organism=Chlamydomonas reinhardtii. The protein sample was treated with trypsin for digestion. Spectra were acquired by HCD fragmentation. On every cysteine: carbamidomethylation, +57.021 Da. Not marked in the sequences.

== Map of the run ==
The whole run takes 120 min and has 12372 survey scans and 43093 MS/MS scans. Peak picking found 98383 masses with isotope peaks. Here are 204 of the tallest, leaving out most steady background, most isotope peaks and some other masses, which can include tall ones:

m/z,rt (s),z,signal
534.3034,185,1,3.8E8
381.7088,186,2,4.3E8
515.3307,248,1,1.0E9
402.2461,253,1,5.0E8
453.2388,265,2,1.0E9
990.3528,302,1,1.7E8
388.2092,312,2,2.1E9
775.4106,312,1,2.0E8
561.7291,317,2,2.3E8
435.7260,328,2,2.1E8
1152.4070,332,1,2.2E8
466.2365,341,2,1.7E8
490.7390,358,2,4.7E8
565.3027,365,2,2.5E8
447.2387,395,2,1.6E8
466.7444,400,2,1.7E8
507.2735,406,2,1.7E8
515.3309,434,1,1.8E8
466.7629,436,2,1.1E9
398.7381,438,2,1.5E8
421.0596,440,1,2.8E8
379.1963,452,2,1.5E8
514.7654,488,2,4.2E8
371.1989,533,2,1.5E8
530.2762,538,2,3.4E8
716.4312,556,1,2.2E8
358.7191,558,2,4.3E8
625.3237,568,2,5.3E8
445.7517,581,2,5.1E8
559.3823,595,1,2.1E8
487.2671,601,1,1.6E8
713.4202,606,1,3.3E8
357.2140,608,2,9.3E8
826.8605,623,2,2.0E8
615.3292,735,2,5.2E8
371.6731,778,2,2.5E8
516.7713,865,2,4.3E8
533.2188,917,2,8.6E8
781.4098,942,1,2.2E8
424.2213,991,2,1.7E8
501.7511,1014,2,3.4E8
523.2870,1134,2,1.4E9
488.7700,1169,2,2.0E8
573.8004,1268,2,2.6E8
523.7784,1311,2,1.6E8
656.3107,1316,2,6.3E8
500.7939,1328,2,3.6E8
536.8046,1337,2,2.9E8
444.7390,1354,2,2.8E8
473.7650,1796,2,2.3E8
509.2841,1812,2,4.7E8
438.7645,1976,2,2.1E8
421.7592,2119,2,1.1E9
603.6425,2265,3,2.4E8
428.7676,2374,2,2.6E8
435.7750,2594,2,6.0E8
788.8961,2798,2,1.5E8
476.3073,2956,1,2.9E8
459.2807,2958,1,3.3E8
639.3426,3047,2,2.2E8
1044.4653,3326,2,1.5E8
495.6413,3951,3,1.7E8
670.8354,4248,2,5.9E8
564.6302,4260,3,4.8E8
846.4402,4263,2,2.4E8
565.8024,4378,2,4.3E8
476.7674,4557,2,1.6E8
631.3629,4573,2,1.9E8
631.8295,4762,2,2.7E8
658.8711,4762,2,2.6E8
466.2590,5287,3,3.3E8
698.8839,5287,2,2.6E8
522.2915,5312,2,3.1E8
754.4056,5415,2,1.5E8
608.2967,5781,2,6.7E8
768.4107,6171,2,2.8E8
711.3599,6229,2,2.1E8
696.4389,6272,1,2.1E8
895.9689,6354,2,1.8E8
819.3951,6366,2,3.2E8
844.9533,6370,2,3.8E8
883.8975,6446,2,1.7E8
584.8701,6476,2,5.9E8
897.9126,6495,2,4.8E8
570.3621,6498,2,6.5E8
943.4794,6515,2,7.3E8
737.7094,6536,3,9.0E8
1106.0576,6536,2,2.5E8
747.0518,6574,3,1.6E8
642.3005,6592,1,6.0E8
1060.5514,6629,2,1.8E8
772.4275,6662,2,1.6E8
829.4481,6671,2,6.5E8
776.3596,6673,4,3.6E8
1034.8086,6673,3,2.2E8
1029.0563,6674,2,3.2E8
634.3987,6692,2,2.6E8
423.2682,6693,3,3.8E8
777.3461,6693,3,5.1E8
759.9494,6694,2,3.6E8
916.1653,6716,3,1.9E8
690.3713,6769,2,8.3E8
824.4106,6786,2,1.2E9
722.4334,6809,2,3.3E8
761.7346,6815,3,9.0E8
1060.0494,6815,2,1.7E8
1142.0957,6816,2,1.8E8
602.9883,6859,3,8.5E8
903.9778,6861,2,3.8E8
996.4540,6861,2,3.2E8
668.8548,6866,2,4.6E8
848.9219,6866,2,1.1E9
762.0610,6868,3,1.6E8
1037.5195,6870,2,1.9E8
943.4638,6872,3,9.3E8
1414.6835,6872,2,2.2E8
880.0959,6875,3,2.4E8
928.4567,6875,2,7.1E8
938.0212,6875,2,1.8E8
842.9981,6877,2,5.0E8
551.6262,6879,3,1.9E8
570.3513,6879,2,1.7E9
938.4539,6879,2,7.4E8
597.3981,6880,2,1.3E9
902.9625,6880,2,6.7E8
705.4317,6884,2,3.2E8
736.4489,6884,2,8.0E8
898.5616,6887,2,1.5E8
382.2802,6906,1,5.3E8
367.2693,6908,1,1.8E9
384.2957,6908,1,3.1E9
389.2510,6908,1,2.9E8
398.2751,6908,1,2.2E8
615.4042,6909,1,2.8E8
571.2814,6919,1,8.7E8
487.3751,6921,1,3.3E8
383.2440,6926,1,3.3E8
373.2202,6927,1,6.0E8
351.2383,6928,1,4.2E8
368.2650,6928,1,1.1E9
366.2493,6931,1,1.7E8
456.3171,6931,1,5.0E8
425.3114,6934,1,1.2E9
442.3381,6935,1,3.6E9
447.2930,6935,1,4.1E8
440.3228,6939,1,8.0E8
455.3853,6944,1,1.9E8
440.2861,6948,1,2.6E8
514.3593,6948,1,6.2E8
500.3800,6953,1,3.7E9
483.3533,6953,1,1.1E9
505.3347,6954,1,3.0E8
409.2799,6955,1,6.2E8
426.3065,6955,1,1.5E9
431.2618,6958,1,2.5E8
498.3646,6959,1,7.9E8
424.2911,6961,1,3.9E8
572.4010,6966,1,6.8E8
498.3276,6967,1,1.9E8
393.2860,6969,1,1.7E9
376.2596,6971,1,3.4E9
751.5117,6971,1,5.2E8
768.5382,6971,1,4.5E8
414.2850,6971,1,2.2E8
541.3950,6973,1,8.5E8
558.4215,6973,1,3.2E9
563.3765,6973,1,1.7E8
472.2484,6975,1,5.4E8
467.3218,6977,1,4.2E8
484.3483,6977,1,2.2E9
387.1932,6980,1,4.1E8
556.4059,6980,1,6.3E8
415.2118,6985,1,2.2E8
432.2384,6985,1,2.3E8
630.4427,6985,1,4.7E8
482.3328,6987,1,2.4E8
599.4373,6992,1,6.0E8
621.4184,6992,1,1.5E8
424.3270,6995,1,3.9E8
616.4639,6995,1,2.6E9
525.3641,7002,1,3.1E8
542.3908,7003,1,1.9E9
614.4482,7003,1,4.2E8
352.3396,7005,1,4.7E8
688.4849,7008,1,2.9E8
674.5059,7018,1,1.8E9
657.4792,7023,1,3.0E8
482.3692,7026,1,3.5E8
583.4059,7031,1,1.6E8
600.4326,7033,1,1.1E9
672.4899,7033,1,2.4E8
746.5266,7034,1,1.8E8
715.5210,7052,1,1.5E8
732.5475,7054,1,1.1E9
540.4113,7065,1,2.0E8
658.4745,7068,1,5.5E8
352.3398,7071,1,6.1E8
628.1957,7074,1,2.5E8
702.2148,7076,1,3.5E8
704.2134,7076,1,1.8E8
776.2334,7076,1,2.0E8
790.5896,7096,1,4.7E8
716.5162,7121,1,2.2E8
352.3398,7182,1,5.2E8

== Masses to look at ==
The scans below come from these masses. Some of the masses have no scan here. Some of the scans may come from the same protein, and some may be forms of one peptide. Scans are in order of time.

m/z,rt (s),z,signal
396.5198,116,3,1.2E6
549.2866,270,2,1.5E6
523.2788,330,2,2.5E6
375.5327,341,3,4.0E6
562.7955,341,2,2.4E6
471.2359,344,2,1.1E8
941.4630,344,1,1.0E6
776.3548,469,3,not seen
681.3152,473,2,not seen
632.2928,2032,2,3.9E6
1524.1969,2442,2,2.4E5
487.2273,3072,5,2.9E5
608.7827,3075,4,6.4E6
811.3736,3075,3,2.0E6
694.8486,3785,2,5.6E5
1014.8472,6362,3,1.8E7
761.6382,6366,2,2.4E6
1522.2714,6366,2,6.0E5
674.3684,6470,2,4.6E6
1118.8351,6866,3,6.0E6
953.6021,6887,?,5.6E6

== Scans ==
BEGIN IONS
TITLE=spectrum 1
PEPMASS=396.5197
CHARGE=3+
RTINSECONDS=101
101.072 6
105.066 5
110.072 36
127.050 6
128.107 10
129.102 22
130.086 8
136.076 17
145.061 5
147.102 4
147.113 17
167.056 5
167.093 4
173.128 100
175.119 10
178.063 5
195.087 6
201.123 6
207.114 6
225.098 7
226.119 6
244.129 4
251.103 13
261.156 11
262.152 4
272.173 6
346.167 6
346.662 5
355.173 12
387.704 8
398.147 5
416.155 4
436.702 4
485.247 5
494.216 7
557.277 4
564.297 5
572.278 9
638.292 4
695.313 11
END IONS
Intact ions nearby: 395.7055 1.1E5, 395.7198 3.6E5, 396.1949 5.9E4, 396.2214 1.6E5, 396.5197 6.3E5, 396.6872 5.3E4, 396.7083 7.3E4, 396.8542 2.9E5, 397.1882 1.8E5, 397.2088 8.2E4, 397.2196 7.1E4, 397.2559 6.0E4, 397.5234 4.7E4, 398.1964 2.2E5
Peptide call: SIDYHSSHNK (99%)
Fragment assignments: 173.128 [a2+]; 110.072 [imm(H)]; 129.102 [y1-H2O+]; 136.076 [imm(Y)]; 147.113 [y1+]; 355.173 [y6++]; 261.156 [y2+]; 572.278 [y5+]; 130.086 [y1-NH3+]; 225.098 [int(HS)]; 494.216 [y8++]; 201.123 [b2+]; 346.167 [y6-H2O++]; 346.662 [y6-NH3++]; 485.247 [y4+]; 436.702 [y7++]; 416.155 [int(DYH)]; 244.129 [y2-NH3+]

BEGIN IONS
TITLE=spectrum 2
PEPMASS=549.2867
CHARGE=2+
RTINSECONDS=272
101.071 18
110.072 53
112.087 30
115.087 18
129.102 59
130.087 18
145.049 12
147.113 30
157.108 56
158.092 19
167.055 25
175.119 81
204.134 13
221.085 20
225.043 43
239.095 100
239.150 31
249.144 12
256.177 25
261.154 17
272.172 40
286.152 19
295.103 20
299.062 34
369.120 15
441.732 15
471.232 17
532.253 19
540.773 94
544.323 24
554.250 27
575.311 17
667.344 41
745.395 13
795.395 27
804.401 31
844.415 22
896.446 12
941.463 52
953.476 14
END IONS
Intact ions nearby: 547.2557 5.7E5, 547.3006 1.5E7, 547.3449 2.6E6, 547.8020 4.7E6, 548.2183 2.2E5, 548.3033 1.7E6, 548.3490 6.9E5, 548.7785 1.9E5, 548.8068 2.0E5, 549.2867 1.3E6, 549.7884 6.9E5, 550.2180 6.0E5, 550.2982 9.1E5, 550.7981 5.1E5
Peptide call: RHMELQQR (99%)
Fragment assignments: 540.773 [precursor-NH3++]; 175.119 [y1+]; 157.108 [y1-H2O+]; 110.072 [imm(H)]; 941.463 [y7+]; 667.344 [b5+]; 804.401 [y6+]; 112.087 [imm(R-NH3)]; 554.250 [b4+]; 795.395 [b6+]; 544.323 [y4+]; 158.092 [y1-NH3+]; 286.152 [y2-NH3+]; 101.071 [imm(Q)]; 471.232 [y7++]

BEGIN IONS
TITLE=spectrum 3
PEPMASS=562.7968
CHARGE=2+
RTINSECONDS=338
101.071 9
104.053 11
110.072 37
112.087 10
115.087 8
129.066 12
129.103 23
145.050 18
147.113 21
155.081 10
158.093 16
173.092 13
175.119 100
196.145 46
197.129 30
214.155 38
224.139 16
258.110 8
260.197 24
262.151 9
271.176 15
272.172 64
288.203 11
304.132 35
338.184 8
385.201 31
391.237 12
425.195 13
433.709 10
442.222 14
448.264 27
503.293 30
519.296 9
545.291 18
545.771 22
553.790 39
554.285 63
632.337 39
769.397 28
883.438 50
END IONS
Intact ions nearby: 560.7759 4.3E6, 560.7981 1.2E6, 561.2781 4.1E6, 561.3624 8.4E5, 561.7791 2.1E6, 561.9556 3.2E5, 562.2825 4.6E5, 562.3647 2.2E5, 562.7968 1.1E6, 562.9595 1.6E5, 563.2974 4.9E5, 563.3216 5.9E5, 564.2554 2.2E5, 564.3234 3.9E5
Peptide call: QINHENTLR (99%)
Fragment assignments: 175.119 [y1+]; 554.285 [precursor-NH3++]; 883.438 [y7+]; 632.337 [y5+]; 553.790 [precursor-H2O++]; 214.155 [a2+]; 110.072 [imm(H)]; 385.201 [y6++]; 503.293 [y4+]; 769.397 [y6+]; 224.139 [b2-H2O+]; 158.093 [y1-NH3+]; 271.176 [y2-NH3+]; 442.222 [y7++]; 288.203 [y2+]; 433.709 [y7-NH3++]; 112.087 [imm(R-NH3)]; 101.071 [a1+]; 338.184 [b3-H2O+]

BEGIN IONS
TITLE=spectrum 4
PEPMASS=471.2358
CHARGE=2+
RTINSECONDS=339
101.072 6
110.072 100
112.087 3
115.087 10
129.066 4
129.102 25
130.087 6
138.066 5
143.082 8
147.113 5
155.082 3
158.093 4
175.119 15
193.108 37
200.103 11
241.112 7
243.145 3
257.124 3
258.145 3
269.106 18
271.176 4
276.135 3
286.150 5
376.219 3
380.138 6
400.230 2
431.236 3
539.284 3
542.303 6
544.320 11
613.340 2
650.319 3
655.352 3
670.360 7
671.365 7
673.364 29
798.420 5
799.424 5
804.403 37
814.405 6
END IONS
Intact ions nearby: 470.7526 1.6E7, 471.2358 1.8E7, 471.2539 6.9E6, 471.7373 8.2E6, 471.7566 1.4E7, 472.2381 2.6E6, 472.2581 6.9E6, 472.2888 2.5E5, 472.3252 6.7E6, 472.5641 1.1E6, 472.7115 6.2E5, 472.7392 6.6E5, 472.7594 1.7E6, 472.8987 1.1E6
Against scan 2, this peptide measures about 156.10 Da lighter. The peaks in common include scan 2's y1+, y4+ and y6+.
Peptide call: HMELQQR (99%)
Fragment assignments: 110.072 [imm(H)]; 804.403 [y6+]; 673.364 [y5+]; 269.106 [b2+]; 175.119 [y1+]; 544.320 [y4+]; 241.112 [a2+]; 101.072 [imm(Q)]; 380.138 [b3-H2O+]; 286.150 [y2-NH3+]; 158.093 [y1-NH3+]; 655.352 [y5-H2O+]; 431.236 [y3+]; 257.124 [int(QQ)]; 112.087 [imm(R-NH3)]
Probably co-isolated: AAGAGAAAAGPR [z=2] - 143.082 [b2+]; 200.103 [b3+]; 400.230 [y4+]; 542.303 [y6+]; 613.340 [y7+]; 670.360 [y8+]; 798.420 [y10+]

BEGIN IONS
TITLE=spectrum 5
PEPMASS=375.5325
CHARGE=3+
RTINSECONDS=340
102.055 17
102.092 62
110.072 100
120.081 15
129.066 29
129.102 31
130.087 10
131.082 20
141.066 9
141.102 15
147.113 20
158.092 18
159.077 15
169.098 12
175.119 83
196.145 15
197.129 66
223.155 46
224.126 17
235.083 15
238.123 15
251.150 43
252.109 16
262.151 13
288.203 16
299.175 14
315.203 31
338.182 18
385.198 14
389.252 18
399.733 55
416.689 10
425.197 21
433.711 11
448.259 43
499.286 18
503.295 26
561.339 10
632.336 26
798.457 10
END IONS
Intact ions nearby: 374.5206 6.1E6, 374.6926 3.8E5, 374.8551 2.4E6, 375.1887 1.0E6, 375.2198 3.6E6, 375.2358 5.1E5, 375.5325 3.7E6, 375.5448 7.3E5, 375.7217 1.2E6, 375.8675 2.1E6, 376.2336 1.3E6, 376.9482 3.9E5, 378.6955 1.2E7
The same neutral mass as scan 3, at another charge and at about the same time. Shared peaks include that scan's y1+, y2+, y4+, y5+ and y6++.
Peptide call: QINHENTLR (99%)
Fragment assignments: 110.072 [imm(H)]; 175.119 [y1+]; 503.295 [y4+]; 632.336 [y5+]; 338.182 [b3-H2O+]; 158.092 [y1-NH3+]; 389.252 [y3+]; 102.055 [imm(E)]; 288.203 [y2+]; 238.123 [b4-H2O++]; 385.198 [y6++]; 433.711 [y7-NH3++]

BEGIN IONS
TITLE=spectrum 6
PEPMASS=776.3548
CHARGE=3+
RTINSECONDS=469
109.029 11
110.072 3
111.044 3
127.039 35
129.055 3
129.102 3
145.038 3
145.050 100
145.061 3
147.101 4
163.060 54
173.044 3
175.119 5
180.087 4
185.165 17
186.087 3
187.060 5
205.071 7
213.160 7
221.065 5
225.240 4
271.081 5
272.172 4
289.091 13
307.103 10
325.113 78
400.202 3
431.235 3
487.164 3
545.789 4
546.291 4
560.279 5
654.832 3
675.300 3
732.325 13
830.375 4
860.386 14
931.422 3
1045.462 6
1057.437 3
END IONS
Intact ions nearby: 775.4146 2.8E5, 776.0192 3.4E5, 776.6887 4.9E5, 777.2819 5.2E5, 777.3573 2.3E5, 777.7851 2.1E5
Peptide call: VISGASSHGDGGAGGAGGAGAGDEQQR picked at isotope +1 (90%)
Fragment assignments: 185.165 [a2+]; 860.386 [y8+]; 732.325 [y6+]; 213.160 [b2+]; 1045.462 [y11+]; 560.279 [y4+]; 175.119 [y1+]; 110.072 [imm(H)]; 675.300 [y5+]; 931.422 [y9+]; 1057.437 [y25++]; 431.235 [y3+]

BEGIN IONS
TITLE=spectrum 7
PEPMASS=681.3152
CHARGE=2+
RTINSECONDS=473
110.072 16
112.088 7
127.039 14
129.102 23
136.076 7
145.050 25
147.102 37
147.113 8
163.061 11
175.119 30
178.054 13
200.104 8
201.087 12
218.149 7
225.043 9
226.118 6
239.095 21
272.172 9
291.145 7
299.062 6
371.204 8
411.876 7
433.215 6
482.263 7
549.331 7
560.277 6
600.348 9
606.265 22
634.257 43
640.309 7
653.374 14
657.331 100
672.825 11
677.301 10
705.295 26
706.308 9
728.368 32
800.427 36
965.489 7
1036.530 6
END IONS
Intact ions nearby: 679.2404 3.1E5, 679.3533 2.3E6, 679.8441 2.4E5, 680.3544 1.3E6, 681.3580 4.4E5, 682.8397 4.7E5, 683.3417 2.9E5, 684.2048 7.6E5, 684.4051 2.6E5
Peptide call: [Gln->pyro-Glu]-QPSGSGHAPGPSSGR (90%)
Fragment assignments: 657.331 [y7+]; 634.257 [b7+]; 728.368 [y8+]; 175.119 [y1+]; 705.295 [b8+]; 606.265 [a7+]; 110.072 [imm(H)]; 677.301 [a8+]; 640.309 [y7-NH3+]; 112.088 [imm(R-NH3)]; 560.277 [y6+]; 226.118 [int(APG)]; 433.215 [y9++]

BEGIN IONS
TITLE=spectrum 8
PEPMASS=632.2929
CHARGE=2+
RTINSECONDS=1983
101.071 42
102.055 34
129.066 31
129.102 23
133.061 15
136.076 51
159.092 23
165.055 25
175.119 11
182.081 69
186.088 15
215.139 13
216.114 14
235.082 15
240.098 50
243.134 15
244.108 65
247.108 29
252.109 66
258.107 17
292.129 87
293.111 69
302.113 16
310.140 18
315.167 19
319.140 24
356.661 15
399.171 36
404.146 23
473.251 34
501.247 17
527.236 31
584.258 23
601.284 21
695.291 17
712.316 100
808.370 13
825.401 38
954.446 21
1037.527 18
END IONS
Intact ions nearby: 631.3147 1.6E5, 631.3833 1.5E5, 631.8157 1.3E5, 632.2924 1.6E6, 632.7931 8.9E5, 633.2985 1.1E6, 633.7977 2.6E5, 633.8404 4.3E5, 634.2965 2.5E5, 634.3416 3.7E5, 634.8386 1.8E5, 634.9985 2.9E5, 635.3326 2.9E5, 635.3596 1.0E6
Peptide call: NHFQGQIEQY (99%)
Fragment assignments: 712.316 [b6+]; 292.129 [y2-H2O+]; 293.111 [y2-NH3+]; 182.081 [y1+]; 252.109 [b2+]; 136.076 [imm(Y)]; 240.098 [int(EQ-H2O)]; 101.071 [imm(Q)]; 825.401 [b7+]; 102.055 [imm(E)]; 527.236 [b4+]; 584.258 [b5+]; 954.446 [b8+]; 310.140 [y2+]; 258.107 [int(EQ)]; 695.291 [b6-NH3+]; 243.134 [int(IE)]; 186.088 [int(QG)]; 235.082 [b2-NH3+]; 356.661 [b6++]; 808.370 [b7-NH3+]; 215.139 [int(IE-CO)]

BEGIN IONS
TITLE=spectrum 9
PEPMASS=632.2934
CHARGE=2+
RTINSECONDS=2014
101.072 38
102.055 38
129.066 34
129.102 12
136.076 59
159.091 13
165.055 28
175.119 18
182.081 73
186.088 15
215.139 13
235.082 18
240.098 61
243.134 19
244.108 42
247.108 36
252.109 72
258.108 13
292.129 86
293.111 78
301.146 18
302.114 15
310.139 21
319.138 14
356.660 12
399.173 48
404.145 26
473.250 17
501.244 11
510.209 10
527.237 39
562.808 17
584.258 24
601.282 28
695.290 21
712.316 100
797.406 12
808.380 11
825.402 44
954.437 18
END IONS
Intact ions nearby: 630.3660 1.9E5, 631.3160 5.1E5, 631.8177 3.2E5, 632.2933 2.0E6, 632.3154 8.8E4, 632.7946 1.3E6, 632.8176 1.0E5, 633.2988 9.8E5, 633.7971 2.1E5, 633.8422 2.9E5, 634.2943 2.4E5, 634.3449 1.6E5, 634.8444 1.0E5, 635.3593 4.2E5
The same precursor as scan 8. Recurring here: scan 8's b4+, b5+, b6+, b6++, b7+, b8+, y1+ and y2+.
Peptide call: NHFQGQIEQY (99%)
Fragment assignments: 712.316 [b6+]; 292.129 [y2-H2O+]; 293.111 [y2-NH3+]; 182.081 [y1+]; 252.109 [b2+]; 240.098 [int(EQ-H2O)]; 136.076 [imm(Y)]; 399.173 [b3+]; 825.402 [b7+]; 527.237 [b4+]; 101.072 [imm(Q)]; 102.055 [imm(E)]; 584.258 [b5+]; 310.139 [y2+]; 695.290 [b6-NH3+]; 243.134 [int(IE)]; 954.437 [b8+]; 235.082 [b2-NH3+]; 186.088 [int(QG)]; 258.108 [int(EQ)]; 215.139 [int(IE-CO)]; 797.406 [a7+]; 356.660 [b6++]; 808.380 [b7-NH3+]; 510.209 [b4-NH3+]

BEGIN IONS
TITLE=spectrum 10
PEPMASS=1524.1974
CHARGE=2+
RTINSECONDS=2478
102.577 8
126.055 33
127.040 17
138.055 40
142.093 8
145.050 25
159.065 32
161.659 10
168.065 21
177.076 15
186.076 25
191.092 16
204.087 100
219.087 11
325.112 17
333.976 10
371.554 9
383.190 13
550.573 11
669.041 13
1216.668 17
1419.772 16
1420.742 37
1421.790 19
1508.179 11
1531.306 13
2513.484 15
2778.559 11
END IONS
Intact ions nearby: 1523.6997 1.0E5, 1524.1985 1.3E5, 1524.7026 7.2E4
Peptide call: no confident match

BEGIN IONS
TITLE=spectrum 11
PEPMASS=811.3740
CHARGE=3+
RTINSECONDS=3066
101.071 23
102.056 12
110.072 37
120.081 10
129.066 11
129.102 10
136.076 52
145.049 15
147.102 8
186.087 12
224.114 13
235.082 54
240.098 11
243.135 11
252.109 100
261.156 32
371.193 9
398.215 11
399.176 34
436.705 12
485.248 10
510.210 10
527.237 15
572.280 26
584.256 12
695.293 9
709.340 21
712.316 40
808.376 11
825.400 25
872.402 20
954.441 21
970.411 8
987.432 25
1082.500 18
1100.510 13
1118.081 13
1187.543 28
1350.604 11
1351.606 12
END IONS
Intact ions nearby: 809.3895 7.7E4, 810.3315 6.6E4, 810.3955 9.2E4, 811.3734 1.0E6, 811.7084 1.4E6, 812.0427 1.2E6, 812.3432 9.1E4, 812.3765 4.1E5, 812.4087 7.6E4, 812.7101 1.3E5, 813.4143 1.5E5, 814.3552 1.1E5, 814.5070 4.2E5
Against scan 9, this peptide measures about 1168.53 Da heavier. Shared peaks include scan 9's b2+, b3+, b4+, b5+, b6+, b7+ and b8+. Moved by the same mass: scan 9's y1+ to 1350.604 (y11+ here).
Peptide call: NHFQGQIEQYSIDYHSSHNK (99%)
Fragment assignments: 252.109 [b2+]; 235.082 [b2-NH3+]; 136.076 [imm(Y)]; 712.316 [b6+]; 110.072 [imm(H)]; 399.176 [b3+]; 261.156 [y2+]; 1187.543 [y10+]; 572.280 [y5+]; 825.400 [b7+]; 987.432 [y8+]; 101.071 [imm(Q)]; 954.441 [b8+]; 709.340 [y6+]; 872.402 [y7+]; 1082.500 [b9+]; 527.237 [b4+]; 1100.510 [y9+]; 224.114 [a2+]; 102.056 [imm(E)]; 584.256 [b5+]; 1351.606 [y11+ isotope]; 186.087 [int(QG)]; 436.705 [y7++]; 1350.604 [y11+]; 243.135 [int(IE)]; 398.215 [y3+]; 808.376 [b7-NH3+]; 485.248 [y4+]; 510.210 [b4-NH3+]; 120.081 [imm(F)]; 129.102 [y1-H2O+]; 371.193 [int(QIE)]; 695.293 [b6-NH3+]; 970.411 [y8-NH3+]

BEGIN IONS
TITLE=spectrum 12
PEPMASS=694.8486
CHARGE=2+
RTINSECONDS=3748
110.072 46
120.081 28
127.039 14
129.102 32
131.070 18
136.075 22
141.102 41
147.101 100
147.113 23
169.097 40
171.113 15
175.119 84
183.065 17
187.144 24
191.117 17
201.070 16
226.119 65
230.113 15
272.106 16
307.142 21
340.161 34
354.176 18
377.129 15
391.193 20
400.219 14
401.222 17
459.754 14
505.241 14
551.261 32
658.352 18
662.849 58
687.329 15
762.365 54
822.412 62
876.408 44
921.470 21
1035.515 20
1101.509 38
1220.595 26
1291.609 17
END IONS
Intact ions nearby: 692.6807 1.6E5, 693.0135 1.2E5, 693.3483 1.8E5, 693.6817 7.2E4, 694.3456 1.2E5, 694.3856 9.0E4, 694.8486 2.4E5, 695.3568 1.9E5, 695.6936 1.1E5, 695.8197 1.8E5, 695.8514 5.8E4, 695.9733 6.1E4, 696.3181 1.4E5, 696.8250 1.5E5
Peptide call: PAGQNVGNFITDR (99%)
Fragment assignments: 175.119 [y1+]; 226.119 [b3+]; 822.412 [y7+]; 141.102 [a2+]; 169.097 [b2+]; 120.081 [imm(F)]; 1220.595 [y11+]; 921.470 [y8+]; 391.193 [y3+]; 1035.515 [y9+]; 354.176 [b4+]

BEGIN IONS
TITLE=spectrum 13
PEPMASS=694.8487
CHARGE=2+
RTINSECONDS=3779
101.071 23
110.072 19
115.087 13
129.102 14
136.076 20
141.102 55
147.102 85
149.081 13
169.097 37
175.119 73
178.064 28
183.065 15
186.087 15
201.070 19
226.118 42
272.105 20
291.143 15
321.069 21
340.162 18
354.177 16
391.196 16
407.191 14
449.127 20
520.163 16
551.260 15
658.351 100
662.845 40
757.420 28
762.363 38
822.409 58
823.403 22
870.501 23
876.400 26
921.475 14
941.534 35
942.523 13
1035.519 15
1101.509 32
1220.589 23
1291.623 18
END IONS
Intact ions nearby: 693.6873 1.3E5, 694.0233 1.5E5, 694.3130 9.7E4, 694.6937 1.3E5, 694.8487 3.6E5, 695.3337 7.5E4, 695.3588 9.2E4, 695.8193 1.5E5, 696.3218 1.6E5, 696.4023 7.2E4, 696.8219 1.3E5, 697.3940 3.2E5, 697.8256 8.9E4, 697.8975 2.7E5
Same precursor as scan 12. Recurring here: scan 12's b3+, b4+, y1+, y3+, y7+, y8+, y9+ and y11+.
Peptide call: PAGQNVGNFITDR (99%)
Fragment assignments: 175.119 [y1+]; 822.409 [y7+]; 141.102 [a2+]; 226.118 [b3+]; 169.097 [b2+]; 1220.589 [y11+]; 101.071 [imm(Q)]; 354.177 [b4+]; 391.196 [y3+]; 1035.519 [y9+]; 921.475 [y8+]

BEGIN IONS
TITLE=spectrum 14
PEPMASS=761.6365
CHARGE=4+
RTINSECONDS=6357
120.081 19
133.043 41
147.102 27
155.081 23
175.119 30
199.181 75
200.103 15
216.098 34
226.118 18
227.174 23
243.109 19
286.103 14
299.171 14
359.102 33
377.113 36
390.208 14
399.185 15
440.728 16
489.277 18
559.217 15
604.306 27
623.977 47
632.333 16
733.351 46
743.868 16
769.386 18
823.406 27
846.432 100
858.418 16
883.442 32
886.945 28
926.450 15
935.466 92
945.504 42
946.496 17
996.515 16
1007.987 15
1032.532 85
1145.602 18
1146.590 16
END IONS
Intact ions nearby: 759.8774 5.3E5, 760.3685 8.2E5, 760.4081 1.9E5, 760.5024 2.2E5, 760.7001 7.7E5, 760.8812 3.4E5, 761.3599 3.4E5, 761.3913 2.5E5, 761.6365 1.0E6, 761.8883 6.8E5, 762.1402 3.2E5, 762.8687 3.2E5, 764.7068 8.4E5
Peptide call: LIGGQASTTSLGSPGAGTSQFQINHENTLR picked at isotope +1 (80%); alternatively LIGGQ[Deamidated]ASTTSLGSPGAGTSQFQINHENTLR (5%)
Fragment assignments (top candidate): 935.466 [y17++]; 199.181 [a2+]; 623.977 [y17+++]; 883.442 [y7+]; 175.119 [y1+]; 886.945 [y16++]; 227.174 [b2+]; 120.081 [imm(F)]; 243.109 [int(GGQ)]; 226.118 [int(PGA)]; 769.386 [y6+]; 858.418 [y15++]; 743.868 [y12++]; 996.515 [y8+]; 632.333 [y5+]; 926.450 [y17-H2O++]

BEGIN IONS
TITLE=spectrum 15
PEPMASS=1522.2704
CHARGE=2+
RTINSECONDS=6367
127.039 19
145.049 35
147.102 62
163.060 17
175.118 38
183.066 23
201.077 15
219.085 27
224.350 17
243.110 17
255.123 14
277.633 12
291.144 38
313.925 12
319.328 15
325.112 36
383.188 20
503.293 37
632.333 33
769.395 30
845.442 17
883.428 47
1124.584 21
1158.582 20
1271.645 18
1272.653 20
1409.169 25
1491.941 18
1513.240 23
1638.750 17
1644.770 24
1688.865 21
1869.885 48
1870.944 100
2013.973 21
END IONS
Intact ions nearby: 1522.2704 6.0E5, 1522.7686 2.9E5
Peptide call: LIGGQASTTSLGSPGAGTSQFQINHENTLR picked at isotope +1 (85%); alternatively another sequence or form (15%)
Fragment assignments: 1869.885 [y17+]; 883.428 [y7+]; 175.118 [y1+]; 503.293 [y4+]; 632.333 [y5+]; 769.395 [y6+]; 1513.240 [precursor-NH3++]; 1124.584 [y9+]; 2013.973 [y19+]; 1272.653 [y10+ isotope]; 1271.645 [y10+]; 243.110 [int(GGQ)]

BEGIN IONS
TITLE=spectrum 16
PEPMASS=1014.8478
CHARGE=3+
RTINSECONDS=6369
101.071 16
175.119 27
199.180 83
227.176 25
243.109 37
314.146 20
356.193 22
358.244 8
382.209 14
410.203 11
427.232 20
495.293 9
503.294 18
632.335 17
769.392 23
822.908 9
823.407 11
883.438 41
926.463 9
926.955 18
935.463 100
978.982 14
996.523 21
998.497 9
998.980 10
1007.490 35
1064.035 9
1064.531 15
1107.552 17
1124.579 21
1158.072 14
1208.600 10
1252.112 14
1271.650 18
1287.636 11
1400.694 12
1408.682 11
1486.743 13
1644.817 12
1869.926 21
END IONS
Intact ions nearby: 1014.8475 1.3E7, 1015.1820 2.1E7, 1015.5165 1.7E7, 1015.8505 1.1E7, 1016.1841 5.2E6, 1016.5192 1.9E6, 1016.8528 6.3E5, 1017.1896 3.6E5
Relative to scan 3, the neutral mass is about 1917.94 Da heavier. The peaks in common include that scan's y1+, y4+, y5+, y6+ and y7+.
Peptide call: LIGGQASTTSLGSPGAGTSQFQINHENTLR (99%)
Fragment assignments: 935.463 [y17++]; 199.180 [a2+]; 883.438 [y7+]; 243.109 [int(GGQ)]; 1007.490 [y19++]; 175.119 [y1+]; 227.176 [b2+]; 769.392 [y6+]; 356.193 [int(QIN)]; 996.523 [y8+]; 1869.926 [y17+]; 1124.579 [y9+]; 314.146 [int(GGQA)]; 503.294 [y4+]; 1271.650 [y10+]; 926.955 [y17-NH3++]; 1107.552 [y21++]; 632.335 [y5+]; 101.071 [imm(Q)]; 1064.531 [y20++ isotope]; 1158.072 [y22++]; 978.982 [y18++]; 1252.112 [y24++]; 1486.743 [y12+]; 1644.817 [y14+]; 823.407 [y14++ isotope]; 1408.682 [y28++]; 1287.636 [y25++]; 998.980 [y19-NH3++]; 1208.600 [y23++]; 822.908 [y14++]; 1064.035 [y20++]; 926.463 [y17-H2O++]

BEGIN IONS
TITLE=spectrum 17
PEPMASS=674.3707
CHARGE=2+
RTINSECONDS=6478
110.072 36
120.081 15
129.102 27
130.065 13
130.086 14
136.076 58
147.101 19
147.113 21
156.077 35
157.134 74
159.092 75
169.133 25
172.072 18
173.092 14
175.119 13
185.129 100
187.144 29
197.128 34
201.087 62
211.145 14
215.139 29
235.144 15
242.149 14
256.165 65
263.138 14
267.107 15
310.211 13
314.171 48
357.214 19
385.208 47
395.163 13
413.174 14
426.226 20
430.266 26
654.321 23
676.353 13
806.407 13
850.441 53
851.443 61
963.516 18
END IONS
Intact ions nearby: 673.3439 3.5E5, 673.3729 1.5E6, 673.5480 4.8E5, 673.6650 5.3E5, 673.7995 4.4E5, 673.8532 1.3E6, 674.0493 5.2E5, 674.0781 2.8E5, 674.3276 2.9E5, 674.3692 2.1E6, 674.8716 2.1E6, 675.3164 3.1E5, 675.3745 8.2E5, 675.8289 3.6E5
Peptide call: ALAELPVLQEQH (99%)
Fragment assignments: 185.129 [b2+]; 157.134 [a2+]; 256.165 [b3+]; 201.087 [int(AE)]; 850.441 [y7+]; 314.171 [int(LAE)]; 385.208 [b4+]; 110.072 [imm(H)]; 156.077 [y1+]; 197.128 [int(PV)]; 169.133 [int(PV-CO)]; 654.321 [y5+]; 357.214 [a4+]; 267.107 [y2-NH3+]; 242.149 [int(LQ)]; 173.092 [int(AE-CO)]; 413.174 [y3+]; 211.145 [int(LP)]; 395.163 [y3-H2O+]; 310.211 [int(LPV)]

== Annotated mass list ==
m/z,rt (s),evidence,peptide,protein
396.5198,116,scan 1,SIDYHSSHNK,Uncharacterized protein (A8IVW2)
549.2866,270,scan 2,RHMELQQR,Uncharacterized protein (A8IVW2)
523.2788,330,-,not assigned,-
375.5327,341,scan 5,QINHENTLR,Uncharacterized protein (A8IVW2)
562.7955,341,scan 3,QINHENTLR,Uncharacterized protein (A8IVW2)
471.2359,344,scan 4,HMELQQR,Uncharacterized protein (A8IVW2)
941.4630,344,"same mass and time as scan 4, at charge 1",HMELQQR,Uncharacterized protein (A8IVW2)
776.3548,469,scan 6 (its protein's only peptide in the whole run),VISGASSHGDGGAGGAGGAGAGDEQQR picked at isotope +1,Inositol polyphosphate-related phosphatase domain-containing protein (A0A2K3D791) (rests on one peptide)
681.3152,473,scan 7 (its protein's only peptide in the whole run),[Gln->pyro-Glu]-QPSGSGHAPGPSSGR,Inositol polyphosphate-related phosphatase domain-containing protein (A0A2K3D791) (rests on one peptide)
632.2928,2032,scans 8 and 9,NHFQGQIEQY,Uncharacterized protein (A8IVW2)
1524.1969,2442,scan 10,not assigned,-
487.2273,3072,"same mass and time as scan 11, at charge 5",NHFQGQIEQYSIDYHSSHNK,Uncharacterized protein (A8IVW2)
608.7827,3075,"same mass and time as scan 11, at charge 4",NHFQGQIEQYSIDYHSSHNK,Uncharacterized protein (A8IVW2)
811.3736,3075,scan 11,NHFQGQIEQYSIDYHSSHNK,Uncharacterized protein (A8IVW2)
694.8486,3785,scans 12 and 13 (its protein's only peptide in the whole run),PAGQNVGNFITDR,SAP domain-containing protein (A8J0A0) (rests on one peptide)
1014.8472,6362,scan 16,LIGGQASTTSLGSPGAGTSQFQINHENTLR,Uncharacterized protein (A8IVW2)
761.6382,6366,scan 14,LIGGQASTTSLGSPGAGTSQFQINHENTLR picked at isotope +1 (uncertain),Uncharacterized protein (A8IVW2)
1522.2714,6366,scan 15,LIGGQASTTSLGSPGAGTSQFQINHENTLR picked at isotope +1,Uncharacterized protein (A8IVW2)
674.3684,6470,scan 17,ALAELPVLQEQH,Uncharacterized protein (A8IVW2)
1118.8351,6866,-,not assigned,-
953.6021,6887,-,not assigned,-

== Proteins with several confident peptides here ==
- Scans 1, 2, 3, 4, 5, 8, 9, 11, 14, 15, 16 and 17: 8 peptides of Uncharacterized protein (CHLRE_12g531800v5, A8IVW2). These scans cover residues 14-43, 47-78 and 117-124 of its 507 residues.
- Scans 6 and 7: 2 peptides of Inositol polyphosphate-related phosphatase domain-containing protein (CHLRE_11g467546v5, A0A2K3D791). These scans cover residues 302-328 and 358-372 of its 1607 residues.